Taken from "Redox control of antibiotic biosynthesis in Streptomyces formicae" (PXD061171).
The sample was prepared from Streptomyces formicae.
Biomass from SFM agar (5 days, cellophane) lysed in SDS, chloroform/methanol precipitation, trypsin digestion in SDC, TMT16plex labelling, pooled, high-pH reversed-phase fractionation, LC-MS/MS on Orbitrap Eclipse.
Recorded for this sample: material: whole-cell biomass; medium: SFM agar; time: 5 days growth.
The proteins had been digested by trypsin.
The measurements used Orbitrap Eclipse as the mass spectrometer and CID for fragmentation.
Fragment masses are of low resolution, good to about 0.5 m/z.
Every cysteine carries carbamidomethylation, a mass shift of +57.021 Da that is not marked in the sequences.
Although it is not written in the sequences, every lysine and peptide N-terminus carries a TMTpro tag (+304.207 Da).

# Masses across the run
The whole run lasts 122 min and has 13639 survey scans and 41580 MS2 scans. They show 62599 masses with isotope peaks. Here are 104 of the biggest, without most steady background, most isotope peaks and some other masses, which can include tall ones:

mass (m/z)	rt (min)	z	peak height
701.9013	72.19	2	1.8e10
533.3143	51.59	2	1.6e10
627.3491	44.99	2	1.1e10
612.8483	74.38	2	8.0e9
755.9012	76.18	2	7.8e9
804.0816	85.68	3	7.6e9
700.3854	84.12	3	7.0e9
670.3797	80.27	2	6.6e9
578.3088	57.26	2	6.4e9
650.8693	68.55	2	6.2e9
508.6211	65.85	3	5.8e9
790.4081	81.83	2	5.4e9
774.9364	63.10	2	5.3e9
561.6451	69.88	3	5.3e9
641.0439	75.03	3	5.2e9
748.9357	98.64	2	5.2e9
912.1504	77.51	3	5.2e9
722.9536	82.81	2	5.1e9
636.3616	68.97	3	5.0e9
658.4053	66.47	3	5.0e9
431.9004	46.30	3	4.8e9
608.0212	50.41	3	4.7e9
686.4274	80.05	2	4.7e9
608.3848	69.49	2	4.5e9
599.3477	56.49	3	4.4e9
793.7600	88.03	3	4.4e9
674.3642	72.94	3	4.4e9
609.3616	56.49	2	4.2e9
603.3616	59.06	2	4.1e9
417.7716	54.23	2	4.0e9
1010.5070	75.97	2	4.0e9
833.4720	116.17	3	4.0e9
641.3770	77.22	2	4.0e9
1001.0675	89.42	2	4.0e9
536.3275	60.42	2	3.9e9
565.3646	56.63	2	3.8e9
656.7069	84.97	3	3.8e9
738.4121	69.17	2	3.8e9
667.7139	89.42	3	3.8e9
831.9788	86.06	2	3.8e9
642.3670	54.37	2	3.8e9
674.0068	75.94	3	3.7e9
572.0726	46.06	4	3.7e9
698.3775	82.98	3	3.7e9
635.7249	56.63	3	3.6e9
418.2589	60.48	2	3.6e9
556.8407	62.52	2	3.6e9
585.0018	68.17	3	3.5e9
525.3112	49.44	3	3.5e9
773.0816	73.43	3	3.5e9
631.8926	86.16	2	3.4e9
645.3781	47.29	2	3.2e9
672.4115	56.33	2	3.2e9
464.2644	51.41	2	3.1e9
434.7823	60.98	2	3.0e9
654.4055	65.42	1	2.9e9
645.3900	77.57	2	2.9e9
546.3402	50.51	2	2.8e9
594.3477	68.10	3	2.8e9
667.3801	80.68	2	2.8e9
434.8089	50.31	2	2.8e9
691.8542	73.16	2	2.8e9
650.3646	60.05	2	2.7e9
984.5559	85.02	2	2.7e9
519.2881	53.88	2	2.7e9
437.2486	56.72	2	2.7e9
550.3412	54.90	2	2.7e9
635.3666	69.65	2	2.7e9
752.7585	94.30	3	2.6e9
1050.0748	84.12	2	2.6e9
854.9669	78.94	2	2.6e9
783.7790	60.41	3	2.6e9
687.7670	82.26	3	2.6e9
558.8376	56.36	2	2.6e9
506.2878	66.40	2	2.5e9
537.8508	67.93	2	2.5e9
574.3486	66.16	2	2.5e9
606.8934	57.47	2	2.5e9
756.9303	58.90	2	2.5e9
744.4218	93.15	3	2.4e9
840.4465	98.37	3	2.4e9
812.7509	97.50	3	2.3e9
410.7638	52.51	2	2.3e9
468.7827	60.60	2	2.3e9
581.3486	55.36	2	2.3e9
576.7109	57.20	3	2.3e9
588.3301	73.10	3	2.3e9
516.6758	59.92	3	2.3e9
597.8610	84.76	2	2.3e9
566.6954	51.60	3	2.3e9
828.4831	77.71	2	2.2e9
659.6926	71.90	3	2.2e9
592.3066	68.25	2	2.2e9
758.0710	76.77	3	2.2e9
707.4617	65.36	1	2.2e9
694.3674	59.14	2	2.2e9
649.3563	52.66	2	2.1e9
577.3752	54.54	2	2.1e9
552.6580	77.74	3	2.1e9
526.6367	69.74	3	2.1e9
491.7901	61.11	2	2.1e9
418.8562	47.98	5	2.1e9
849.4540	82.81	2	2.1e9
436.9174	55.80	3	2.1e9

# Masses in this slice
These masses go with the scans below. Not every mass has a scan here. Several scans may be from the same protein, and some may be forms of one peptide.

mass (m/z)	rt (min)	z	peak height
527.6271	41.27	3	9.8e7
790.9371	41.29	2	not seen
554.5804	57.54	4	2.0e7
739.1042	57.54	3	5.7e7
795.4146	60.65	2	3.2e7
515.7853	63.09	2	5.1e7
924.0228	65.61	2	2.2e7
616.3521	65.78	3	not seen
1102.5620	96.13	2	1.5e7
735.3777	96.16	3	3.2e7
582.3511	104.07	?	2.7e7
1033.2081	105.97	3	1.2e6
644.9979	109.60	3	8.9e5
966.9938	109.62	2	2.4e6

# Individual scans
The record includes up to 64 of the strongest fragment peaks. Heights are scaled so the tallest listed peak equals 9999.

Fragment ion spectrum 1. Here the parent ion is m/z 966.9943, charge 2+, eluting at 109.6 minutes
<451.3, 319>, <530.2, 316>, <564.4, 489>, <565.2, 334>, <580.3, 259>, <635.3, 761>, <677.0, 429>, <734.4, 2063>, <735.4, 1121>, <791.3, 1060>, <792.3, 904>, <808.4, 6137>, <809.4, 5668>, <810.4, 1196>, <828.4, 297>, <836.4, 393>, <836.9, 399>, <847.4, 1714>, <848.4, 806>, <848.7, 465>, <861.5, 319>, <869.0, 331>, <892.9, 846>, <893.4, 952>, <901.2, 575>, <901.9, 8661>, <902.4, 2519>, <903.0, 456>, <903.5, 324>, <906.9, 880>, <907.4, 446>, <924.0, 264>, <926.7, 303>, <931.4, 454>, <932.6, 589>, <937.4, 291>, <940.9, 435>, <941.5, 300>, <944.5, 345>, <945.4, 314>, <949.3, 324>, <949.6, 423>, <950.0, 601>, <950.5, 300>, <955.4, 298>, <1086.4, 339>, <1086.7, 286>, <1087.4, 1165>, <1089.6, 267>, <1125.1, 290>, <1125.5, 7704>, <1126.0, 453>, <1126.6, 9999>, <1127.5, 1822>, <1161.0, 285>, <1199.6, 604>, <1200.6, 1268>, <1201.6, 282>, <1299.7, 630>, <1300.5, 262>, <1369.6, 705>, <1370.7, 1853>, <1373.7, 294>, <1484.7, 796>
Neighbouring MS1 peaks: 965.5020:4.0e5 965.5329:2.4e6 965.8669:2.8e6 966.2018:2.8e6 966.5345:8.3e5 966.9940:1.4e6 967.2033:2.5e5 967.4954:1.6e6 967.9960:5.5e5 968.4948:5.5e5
Peak identities: 564.4 -> y5; 808.4 -> y7; 1086.4 -> y9; 1199.6 -> y10; 1484.7 -> y12; 635.3 -> b3; 734.4 -> b4; 847.4 -> b5; 1125.5 -> b7; 1369.6 -> b9; 791.3 -> y7-NH3; 944.5 -> b6-H2O; 735.4 -> b4 M+1; 848.4 -> b5 M+1
Putative peptide: SGWVLDYPFNGNFL
Estimated confidence: 0.80
Source protein: Dipeptide-binding ABC transporter, periplasmic substrate-binding component (KY5_5211, A0A291QEU3), if the peptide is right

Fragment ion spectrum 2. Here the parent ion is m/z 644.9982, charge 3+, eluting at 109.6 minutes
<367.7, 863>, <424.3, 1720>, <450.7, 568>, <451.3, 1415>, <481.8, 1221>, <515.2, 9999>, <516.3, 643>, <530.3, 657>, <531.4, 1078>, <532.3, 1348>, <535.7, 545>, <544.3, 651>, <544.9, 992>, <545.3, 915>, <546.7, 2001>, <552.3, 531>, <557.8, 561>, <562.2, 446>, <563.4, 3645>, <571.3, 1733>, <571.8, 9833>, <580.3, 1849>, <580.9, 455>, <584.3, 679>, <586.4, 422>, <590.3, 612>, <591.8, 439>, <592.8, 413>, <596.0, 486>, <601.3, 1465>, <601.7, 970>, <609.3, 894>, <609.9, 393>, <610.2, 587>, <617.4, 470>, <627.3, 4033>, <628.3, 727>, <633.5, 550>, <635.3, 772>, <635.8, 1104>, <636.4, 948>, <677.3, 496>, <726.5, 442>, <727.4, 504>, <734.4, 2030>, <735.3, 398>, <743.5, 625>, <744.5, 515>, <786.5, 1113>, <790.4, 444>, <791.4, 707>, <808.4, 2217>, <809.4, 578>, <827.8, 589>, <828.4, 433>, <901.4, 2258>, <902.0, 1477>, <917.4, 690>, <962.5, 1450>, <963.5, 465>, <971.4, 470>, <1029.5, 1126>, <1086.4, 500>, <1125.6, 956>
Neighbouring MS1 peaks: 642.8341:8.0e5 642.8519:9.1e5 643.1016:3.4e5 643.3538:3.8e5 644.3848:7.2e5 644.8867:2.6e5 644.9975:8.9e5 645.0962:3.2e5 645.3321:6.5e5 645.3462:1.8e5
Peak identities: 808.4 -> y7; 971.4 -> y8; 1086.4 -> y9; 635.3 -> b3; 734.4 -> b4; 367.7 -> b4++; 424.3 -> b5++; 962.5 -> b6; 481.8 -> b6++; 1125.6 -> b7; 563.4 -> b7++; 901.4 -> b13++; 791.4 -> y7-NH3; 617.4 -> b3-H2O; 735.3 -> b4 M+1; 809.4 -> y7 M+1; 963.5 -> b6 M+1
Putative peptide: SGWVLDYPFNGNFL
Estimated confidence: 0.90
Source protein: Dipeptide-binding ABC transporter, periplasmic substrate-binding component (KY5_5211, A0A291QEU3)

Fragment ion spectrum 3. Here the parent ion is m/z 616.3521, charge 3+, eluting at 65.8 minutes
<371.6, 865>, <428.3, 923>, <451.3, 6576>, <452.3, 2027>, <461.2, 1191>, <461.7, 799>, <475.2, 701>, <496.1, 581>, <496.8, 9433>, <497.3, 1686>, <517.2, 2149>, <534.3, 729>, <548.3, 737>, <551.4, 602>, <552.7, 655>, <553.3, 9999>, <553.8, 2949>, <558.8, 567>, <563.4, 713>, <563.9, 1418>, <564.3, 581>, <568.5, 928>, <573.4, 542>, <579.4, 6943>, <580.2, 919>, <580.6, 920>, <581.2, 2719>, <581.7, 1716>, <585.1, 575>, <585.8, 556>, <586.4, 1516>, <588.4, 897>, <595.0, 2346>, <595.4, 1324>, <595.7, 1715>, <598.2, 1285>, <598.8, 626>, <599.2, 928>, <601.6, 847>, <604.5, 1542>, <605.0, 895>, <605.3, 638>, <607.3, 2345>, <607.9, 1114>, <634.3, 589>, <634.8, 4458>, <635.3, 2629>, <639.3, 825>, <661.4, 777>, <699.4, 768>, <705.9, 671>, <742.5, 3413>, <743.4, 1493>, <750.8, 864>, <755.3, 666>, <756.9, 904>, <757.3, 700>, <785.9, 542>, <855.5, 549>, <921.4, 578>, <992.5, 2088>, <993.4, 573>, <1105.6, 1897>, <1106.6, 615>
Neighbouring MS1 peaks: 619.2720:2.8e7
Peak identities: 451.3 -> y1; 579.4 -> y2; 742.5 -> y3; 855.5 -> y4; 428.3 -> y4++; 607.3 -> y8++; 921.4 -> b6; 461.2 -> b6++; 992.5 -> b7; 496.8 -> b7++; 1105.6 -> b8; 553.3 -> b8++; 634.8 -> b9++; 452.3 -> y1 M+1; 580.2 -> y2 M+1; 743.4 -> y3 M+1; 993.4 -> b7 M+1; 1106.6 -> b8 M+1
Putative peptide: TIDESAALYQK
Estimated confidence: 0.99
Source protein: Dipeptide-binding ABC transporter, periplasmic substrate-binding component (KY5_5211, A0A291QEU3)

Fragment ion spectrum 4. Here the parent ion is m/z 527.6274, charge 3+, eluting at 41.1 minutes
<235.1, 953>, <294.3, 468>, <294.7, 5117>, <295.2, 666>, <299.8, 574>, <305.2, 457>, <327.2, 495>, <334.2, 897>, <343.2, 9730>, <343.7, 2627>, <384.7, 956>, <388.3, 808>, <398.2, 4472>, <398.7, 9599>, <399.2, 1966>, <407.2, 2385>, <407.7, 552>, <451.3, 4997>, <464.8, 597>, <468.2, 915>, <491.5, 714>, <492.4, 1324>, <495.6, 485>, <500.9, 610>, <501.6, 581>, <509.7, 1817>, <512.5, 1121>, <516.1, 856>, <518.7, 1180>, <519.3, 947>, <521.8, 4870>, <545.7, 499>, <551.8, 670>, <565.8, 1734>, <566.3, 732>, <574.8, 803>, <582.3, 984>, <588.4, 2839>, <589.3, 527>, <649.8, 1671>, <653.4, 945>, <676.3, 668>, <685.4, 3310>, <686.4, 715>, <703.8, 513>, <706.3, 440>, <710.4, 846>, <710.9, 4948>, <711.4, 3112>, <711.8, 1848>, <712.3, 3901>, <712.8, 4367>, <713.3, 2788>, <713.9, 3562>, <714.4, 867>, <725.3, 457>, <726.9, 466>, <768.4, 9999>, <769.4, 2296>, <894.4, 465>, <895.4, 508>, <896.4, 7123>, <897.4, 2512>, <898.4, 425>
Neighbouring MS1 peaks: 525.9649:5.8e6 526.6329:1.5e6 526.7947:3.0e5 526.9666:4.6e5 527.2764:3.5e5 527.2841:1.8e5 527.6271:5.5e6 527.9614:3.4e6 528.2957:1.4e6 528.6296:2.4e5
Peak identities: 451.3 -> y1; 588.4 -> y2; 294.7 -> y2++; 685.4 -> y3; 343.2 -> y3++; 407.2 -> y4++; 464.8 -> y5++; 468.2 -> b1; 582.3 -> b2; 653.4 -> b3; 768.4 -> b4; 384.7 -> b4++; 896.4 -> b5; 565.8 -> b7++; 521.8 -> prec-H2O+++; 589.3 -> y2 M+1; 686.4 -> y3 M+1; 769.4 -> b4 M+1; 897.4 -> b5 M+1
Putative peptide: YNADQPHK
Estimated confidence: 0.99
Source protein: Dipeptide-binding ABC transporter, periplasmic substrate-binding component (KY5_5211, A0A291QEU3)

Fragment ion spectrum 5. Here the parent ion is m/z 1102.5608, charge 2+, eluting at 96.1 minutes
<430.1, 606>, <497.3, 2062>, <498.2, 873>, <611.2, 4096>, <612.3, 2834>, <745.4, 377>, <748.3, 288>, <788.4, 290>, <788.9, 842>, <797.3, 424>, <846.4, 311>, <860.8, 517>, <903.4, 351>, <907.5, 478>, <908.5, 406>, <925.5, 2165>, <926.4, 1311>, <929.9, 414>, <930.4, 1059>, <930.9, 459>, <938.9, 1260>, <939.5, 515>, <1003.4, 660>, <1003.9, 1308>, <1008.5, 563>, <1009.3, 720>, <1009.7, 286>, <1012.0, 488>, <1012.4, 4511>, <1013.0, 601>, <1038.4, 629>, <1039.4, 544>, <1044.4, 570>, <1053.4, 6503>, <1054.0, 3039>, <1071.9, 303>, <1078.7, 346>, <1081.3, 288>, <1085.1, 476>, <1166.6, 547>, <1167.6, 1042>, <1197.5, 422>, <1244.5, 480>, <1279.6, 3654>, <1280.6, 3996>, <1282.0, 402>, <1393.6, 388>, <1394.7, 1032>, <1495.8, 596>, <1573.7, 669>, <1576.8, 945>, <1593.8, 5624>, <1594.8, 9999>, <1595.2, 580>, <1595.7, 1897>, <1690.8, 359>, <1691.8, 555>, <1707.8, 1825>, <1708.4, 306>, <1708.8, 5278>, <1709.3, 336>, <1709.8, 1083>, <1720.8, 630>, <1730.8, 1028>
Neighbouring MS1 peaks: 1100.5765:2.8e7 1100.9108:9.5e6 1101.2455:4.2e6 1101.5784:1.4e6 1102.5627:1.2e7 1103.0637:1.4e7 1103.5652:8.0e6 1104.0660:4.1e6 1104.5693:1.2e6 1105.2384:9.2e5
Peak identities: 497.3 -> y4; 611.2 -> y5; 925.5 -> y8; 1038.4 -> y9; 1008.5 -> b6; 1166.6 -> b8; 1279.6 -> b9; 1393.6 -> b10; 1593.8 -> b12; 1707.8 -> b13; 907.5 -> y8-H2O; 1576.8 -> b12-NH3; 1690.8 -> b13-NH3; 498.2 -> y4 M+1; 926.4 -> y8 M+1
Putative peptide: AIEQDFSAINTVNPAFY
Estimated confidence: 0.85
Source protein: Dipeptide-binding ABC transporter, periplasmic substrate-binding component (KY5_5211, A0A291QEU3)

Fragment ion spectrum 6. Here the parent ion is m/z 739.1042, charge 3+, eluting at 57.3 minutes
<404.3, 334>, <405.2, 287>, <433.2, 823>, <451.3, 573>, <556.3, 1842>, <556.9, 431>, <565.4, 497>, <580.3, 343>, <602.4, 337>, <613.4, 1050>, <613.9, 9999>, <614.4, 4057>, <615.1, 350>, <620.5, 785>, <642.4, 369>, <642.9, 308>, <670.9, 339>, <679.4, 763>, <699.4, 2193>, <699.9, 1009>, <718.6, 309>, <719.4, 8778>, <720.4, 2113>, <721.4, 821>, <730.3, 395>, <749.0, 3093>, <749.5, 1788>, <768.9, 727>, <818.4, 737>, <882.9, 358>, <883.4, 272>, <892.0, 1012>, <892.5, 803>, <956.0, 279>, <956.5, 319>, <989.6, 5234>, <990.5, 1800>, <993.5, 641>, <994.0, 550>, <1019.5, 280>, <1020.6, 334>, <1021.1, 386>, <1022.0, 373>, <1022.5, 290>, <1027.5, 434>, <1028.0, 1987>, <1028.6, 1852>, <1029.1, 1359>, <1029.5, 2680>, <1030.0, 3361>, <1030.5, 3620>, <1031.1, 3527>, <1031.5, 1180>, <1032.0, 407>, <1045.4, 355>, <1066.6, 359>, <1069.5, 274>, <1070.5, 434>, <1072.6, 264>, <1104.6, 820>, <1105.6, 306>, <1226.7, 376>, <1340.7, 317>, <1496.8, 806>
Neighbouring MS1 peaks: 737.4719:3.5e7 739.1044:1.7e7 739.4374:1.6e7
Peak identities: 451.3 -> y1; 565.4 -> y2; 719.4 -> y4; 989.6 -> y8; 1104.6 -> y9; 768.9 -> y10++; 892.0 -> y12++; 433.2 -> b1; 580.3 -> b2; 679.4 -> b3; 556.3 -> b4++; 1226.7 -> b5; 613.9 -> b5++; 642.4 -> b6++; 1340.7 -> b7; 670.9 -> b7++; 699.4 -> b8++; 1496.8 -> b9; 749.0 -> b9++; 720.4 -> y4 M+1; 990.5 -> y8 M+1; 1105.6 -> y9 M+1
Putative peptide: QFVKDGGGVPGNK
Estimated confidence: 0.99
Source protein: Dipeptide-binding ABC transporter, periplasmic substrate-binding component (KY5_5211, A0A291QEU3)

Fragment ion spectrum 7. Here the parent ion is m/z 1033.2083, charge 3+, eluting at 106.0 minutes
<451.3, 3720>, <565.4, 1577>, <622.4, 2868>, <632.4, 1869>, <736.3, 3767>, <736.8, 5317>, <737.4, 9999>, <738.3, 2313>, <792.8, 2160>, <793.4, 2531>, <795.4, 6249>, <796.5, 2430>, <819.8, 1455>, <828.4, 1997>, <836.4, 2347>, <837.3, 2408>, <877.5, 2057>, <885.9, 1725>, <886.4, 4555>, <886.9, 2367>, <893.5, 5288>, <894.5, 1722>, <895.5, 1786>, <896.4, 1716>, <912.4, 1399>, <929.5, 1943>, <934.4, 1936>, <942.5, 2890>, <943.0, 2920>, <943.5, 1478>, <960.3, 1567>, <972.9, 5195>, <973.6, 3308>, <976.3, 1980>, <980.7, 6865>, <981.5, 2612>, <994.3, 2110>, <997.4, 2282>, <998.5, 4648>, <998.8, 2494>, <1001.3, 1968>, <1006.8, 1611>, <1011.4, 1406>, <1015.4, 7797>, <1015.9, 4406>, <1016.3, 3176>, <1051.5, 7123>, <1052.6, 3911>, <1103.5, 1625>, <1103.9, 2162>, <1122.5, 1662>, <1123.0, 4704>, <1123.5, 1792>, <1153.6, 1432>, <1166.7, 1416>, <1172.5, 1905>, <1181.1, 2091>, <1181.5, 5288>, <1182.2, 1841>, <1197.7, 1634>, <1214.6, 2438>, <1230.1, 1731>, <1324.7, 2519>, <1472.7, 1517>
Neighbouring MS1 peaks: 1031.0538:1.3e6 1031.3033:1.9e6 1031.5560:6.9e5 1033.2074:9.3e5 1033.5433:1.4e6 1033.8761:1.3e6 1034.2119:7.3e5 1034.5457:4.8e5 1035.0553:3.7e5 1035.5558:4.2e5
Peak identities: 451.3 -> y1; 565.4 -> y2; 622.4 -> y3; 737.4 -> y4; 836.4 -> y5; 893.5 -> y6; 1051.5 -> y8; 1214.6 -> y9; 972.9 -> y16++; 632.4 -> b3; 795.4 -> b4; 1153.6 -> b7; 1324.7 -> b9; 792.8 -> b11++; 828.4 -> b12++; 886.4 -> b13++; 942.5 -> b14++; 1181.5 -> b19++; 1122.5 -> b18-H2O++; 1103.5 -> y18++ or b17++; 738.3 -> y4 M+1; 796.5 -> b4 M+1; 894.5 -> y6 M+1
Putative peptide: VLDYPFNGNFLADLYGTGVDGNK
Estimated confidence: 0.99
Source protein: Dipeptide-binding ABC transporter, periplasmic substrate-binding component (KY5_5211, A0A291QEU3)

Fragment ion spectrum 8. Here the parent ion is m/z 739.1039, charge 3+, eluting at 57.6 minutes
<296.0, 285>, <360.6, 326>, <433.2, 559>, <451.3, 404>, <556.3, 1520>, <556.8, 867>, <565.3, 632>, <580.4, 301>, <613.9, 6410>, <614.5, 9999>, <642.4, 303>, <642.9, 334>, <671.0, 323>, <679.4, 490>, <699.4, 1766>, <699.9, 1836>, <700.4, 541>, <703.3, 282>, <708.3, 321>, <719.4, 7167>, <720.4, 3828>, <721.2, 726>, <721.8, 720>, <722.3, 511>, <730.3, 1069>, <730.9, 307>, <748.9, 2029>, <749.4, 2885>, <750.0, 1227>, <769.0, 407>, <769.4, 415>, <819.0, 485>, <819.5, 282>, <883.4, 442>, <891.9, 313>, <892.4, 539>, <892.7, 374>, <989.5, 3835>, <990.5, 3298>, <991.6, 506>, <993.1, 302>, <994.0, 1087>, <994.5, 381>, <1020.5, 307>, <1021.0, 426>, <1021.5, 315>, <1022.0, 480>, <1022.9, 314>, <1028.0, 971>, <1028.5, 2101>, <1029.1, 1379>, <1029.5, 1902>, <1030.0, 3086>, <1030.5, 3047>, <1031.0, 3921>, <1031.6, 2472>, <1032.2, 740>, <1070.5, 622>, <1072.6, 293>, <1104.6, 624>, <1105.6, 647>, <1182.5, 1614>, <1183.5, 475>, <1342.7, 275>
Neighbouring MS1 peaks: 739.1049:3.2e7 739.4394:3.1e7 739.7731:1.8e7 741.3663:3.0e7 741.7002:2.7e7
Same precursor as scan 6 and at about the same time. Recurring here: scan 6's b8++, b9++, y1, y2, y4, y8, y9 and y10++.
Peak identities: 451.3 -> y1; 565.3 -> y2; 719.4 -> y4; 989.5 -> y8; 1104.6 -> y9; 769.0 -> y10++; 433.2 -> b1; 580.4 -> b2; 679.4 -> b3; 556.3 -> b4++; 613.9 -> b5++; 642.4 -> b6++; 671.0 -> b7++; 699.9 -> b8++; 749.4 -> b9++; 720.4 -> y4 M+1
Putative peptide: QFVKDGGGVPGNK
Estimated confidence: 0.99
Source protein: Dipeptide-binding ABC transporter, periplasmic substrate-binding component (KY5_5211, A0A291QEU3)

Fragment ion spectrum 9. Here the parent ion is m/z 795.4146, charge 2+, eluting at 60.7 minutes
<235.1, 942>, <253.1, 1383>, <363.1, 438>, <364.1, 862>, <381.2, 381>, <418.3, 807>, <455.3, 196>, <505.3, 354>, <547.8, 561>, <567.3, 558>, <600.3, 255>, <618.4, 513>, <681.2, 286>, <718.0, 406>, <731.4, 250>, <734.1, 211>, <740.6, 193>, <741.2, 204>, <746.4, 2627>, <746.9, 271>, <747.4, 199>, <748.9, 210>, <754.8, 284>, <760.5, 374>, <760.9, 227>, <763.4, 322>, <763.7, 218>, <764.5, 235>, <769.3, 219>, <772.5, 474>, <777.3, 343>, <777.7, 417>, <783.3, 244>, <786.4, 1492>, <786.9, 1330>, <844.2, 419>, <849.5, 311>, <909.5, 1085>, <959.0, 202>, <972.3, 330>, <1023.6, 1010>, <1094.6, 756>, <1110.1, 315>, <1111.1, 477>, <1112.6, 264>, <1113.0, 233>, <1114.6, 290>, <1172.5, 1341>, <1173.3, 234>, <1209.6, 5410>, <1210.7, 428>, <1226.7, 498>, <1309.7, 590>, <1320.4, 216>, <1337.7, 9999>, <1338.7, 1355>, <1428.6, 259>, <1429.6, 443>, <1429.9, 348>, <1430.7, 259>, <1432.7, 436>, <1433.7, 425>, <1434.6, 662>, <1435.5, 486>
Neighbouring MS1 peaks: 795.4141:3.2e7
Peak identities: 253.1 -> y2; 381.2 -> y3; 567.3 -> y5; 681.2 -> y6; 972.3 -> y8; 1172.5 -> y10; 418.3 -> b1; 505.3 -> b2; 618.4 -> b3; 746.4 -> b4; 909.5 -> b5; 1023.6 -> b6; 1094.6 -> b7; 1209.6 -> b8; 1337.7 -> b9; 1434.6 -> b10; 235.1 -> y2-H2O; 363.1 -> y3-H2O; 364.1 -> y3-NH3; 600.3 -> b3-H2O; 1309.7 -> a9; 786.4 -> prec-H2O++; 1173.3 -> y10 M+1; 1210.7 -> b8 M+1; 1338.7 -> b9 M+1; 1435.5 -> b10 M+1
Putative peptide: ISIQYNADQPH
Estimated confidence: 0.99
Source protein: Dipeptide-binding ABC transporter, periplasmic substrate-binding component (KY5_5211, A0A291QEU3)

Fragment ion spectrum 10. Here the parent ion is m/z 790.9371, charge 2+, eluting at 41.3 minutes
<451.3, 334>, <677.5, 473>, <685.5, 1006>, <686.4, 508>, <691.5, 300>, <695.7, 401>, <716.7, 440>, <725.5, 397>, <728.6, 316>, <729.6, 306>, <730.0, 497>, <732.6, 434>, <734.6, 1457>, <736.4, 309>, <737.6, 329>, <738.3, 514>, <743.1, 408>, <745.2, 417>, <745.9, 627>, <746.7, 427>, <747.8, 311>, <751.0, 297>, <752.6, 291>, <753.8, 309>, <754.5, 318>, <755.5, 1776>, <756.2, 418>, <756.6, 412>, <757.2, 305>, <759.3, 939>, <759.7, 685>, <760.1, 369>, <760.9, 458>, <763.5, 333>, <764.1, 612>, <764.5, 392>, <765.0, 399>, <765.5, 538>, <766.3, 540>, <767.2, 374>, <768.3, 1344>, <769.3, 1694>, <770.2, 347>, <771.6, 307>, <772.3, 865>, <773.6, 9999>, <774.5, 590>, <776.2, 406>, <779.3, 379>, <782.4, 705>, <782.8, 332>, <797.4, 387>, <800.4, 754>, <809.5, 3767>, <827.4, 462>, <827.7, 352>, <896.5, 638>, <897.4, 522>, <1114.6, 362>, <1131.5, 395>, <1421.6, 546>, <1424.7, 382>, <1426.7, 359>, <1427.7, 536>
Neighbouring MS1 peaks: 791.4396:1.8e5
Peak identities: nothing assigned
Putative peptide: not identified

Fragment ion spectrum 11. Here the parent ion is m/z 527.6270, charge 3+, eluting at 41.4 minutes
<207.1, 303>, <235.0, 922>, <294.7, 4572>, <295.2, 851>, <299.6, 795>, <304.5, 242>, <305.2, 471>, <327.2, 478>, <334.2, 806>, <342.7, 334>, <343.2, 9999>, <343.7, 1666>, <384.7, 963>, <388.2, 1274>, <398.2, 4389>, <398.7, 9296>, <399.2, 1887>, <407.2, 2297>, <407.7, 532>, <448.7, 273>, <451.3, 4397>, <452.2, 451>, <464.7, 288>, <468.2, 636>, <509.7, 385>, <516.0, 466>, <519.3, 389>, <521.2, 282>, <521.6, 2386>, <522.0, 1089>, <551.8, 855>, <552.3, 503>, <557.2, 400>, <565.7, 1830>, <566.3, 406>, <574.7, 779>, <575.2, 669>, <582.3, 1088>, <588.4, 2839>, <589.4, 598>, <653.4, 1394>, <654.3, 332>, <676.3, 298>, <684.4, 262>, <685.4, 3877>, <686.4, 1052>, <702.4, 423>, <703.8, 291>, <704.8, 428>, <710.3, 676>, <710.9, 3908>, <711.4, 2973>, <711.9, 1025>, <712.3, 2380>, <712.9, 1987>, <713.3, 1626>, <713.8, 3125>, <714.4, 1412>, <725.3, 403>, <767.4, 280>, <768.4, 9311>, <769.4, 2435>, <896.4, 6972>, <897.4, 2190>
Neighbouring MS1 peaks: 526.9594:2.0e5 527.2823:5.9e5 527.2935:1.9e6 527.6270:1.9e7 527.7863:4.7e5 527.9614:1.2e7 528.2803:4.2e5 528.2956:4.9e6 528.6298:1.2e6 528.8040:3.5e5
The same precursor as scan 4 and at about the same time. The peaks in common include that scan's b7++, y1, y2, y2++, y3, y3++, y4++ and y5++.
Peak identities: 451.3 -> y1; 588.4 -> y2; 294.7 -> y2++; 685.4 -> y3; 343.2 -> y3++; 407.2 -> y4++; 464.7 -> y5++; 468.2 -> b1; 582.3 -> b2; 653.4 -> b3; 768.4 -> b4; 384.7 -> b4++; 896.4 -> b5; 448.7 -> b5++; 565.7 -> b7++; 521.6 -> prec-H2O+++; 452.2 -> y1 M+1; 589.4 -> y2 M+1; 654.3 -> b3 M+1; 686.4 -> y3 M+1; 769.4 -> b4 M+1; 897.4 -> b5 M+1
Putative peptide: YNADQPHK
Estimated confidence: 0.99
Source protein: Dipeptide-binding ABC transporter, periplasmic substrate-binding component (KY5_5211, A0A291QEU3)

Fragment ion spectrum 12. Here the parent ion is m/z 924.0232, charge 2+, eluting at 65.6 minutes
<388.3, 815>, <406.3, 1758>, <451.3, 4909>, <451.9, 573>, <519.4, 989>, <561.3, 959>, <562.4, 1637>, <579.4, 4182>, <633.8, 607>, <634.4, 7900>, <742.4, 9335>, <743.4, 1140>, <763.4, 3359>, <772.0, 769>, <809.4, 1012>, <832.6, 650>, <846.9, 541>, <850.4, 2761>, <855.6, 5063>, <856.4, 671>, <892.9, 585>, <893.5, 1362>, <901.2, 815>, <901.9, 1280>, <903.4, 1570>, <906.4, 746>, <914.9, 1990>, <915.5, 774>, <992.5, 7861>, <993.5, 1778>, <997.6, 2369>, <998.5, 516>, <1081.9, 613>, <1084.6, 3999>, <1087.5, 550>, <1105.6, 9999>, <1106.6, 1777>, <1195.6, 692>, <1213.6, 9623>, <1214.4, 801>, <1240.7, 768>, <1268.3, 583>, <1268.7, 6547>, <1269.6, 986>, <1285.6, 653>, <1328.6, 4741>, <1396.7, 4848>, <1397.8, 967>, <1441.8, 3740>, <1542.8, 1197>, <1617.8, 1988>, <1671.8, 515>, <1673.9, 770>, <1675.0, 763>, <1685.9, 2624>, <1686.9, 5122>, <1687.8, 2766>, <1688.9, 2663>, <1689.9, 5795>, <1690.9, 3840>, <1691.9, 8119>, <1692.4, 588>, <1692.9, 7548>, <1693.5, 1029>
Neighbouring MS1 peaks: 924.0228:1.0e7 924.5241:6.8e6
Same neutral mass as scan 3, in a different charge state and at about the same time. The peaks in common include scan 3's b7, b8, y1, y2, y3 and y4.
Peak identities: 451.3 -> y1; 579.4 -> y2; 742.4 -> y3; 855.6 -> y4; 997.6 -> y6; 1084.6 -> y7; 1213.6 -> y8; 1328.6 -> y9; 1441.8 -> y10; 406.3 -> b1; 519.4 -> b2; 634.4 -> b3; 763.4 -> b4; 850.4 -> b5; 992.5 -> b7; 1105.6 -> b8; 1268.7 -> b9; 1396.7 -> b10; 561.3 -> y2-H2O; 562.4 -> y2-NH3; 1195.6 -> y8-H2O; 832.6 -> b5-H2O; 903.4 -> b6-H2O; 1087.5 -> b8-H2O; 893.5 -> a6; 1240.7 -> a9; 914.9 -> prec-H2O++; 743.4 -> y3 M+1; 856.4 -> y4 M+1; 993.5 -> b7 M+1; 998.5 -> y6 M+1; 1106.6 -> b8 M+1; 1214.4 -> y8 M+1; 1269.6 -> b9 M+1; 1397.8 -> b10 M+1
Putative peptide: TIDESAALYQK
Estimated confidence: 0.99
Source protein: Dipeptide-binding ABC transporter, periplasmic substrate-binding component (KY5_5211, A0A291QEU3)

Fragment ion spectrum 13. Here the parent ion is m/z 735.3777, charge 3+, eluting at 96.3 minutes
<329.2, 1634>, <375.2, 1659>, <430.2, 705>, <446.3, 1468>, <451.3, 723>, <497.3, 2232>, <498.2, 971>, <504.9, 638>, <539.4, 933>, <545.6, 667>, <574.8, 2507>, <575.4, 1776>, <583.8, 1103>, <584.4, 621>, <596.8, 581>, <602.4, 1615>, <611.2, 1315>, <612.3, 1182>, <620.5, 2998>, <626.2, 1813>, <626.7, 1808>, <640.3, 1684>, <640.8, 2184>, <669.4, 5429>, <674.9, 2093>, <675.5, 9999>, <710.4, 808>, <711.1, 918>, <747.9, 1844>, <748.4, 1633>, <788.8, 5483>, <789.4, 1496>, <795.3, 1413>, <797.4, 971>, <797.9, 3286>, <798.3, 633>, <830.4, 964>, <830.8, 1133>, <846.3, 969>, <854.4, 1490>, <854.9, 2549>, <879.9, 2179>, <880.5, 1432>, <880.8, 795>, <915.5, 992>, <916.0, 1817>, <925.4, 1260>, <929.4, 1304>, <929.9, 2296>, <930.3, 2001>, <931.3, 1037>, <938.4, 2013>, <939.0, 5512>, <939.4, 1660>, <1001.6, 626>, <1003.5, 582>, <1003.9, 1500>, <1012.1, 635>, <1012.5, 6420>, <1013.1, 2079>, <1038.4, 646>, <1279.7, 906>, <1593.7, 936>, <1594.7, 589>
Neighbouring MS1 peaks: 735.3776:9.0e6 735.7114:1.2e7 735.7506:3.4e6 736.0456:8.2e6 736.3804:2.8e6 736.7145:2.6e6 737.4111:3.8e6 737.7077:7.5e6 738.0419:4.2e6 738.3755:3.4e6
The same neutral mass as scan 5, at another charge and at about the same time. Recurring here: that scan's b9, b12, y4, y5, y8 and y9.
Peak identities: 329.2 -> y2; 497.3 -> y4; 611.2 -> y5; 710.4 -> y6; 925.4 -> y8; 1038.4 -> y9; 504.9 -> b6++; 583.8 -> b8++; 1279.7 -> b9; 640.8 -> b9++; 747.9 -> b11++; 1593.7 -> b12; 797.9 -> b12++; 854.9 -> b13++; 939.0 -> b15++; 1012.1 -> b16++; 574.8 -> b8-H2O++; 788.8 -> b12-H2O++; 498.2 -> y4 M+1; 1594.7 -> b12 M+1
Putative peptide: AIEQDFSAINTVNPAFY
Estimated confidence: 0.90
Source protein: Dipeptide-binding ABC transporter, periplasmic substrate-binding component (KY5_5211, A0A291QEU3)

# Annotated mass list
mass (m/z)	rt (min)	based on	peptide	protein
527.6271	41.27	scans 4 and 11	YNADQPHK	Dipeptide-binding ABC transporter, periplasmic substrate-binding component (A0A291QEU3)
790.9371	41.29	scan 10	unlabelled	-
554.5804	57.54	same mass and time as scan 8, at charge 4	QFVKDGGGVPGNK	Dipeptide-binding ABC transporter, periplasmic substrate-binding component (A0A291QEU3)
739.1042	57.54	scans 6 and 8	QFVKDGGGVPGNK	Dipeptide-binding ABC transporter, periplasmic substrate-binding component (A0A291QEU3)
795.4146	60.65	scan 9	ISIQYNADQPH	Dipeptide-binding ABC transporter, periplasmic substrate-binding component (A0A291QEU3)
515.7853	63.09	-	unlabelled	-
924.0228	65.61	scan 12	TIDESAALYQK	Dipeptide-binding ABC transporter, periplasmic substrate-binding component (A0A291QEU3)
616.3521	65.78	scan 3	TIDESAALYQK	Dipeptide-binding ABC transporter, periplasmic substrate-binding component (A0A291QEU3)
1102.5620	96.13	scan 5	AIEQDFSAINTVNPAFY	Dipeptide-binding ABC transporter, periplasmic substrate-binding component (A0A291QEU3)
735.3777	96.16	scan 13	AIEQDFSAINTVNPAFY	Dipeptide-binding ABC transporter, periplasmic substrate-binding component (A0A291QEU3)
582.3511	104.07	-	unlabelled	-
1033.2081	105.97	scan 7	VLDYPFNGNFLADLYGTGVDGNK	Dipeptide-binding ABC transporter, periplasmic substrate-binding component (A0A291QEU3)
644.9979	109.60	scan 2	SGWVLDYPFNGNFL	Dipeptide-binding ABC transporter, periplasmic substrate-binding component (A0A291QEU3)
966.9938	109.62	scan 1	SGWVLDYPFNGNFL (uncertain)	Dipeptide-binding ABC transporter, periplasmic substrate-binding component (A0A291QEU3), if the peptide is right

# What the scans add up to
- Scans 2, 3, 4, 5, 6, 7, 8, 9, 11, 12 and 13: 7 peptides of Dipeptide-binding ABC transporter, periplasmic substrate-binding component (KY5_5211, A0A291QEU3). These scans cover residues 289-305, 370-394, 438-463 and 483-493 of its 541 residues. Scan 1 may belong here too.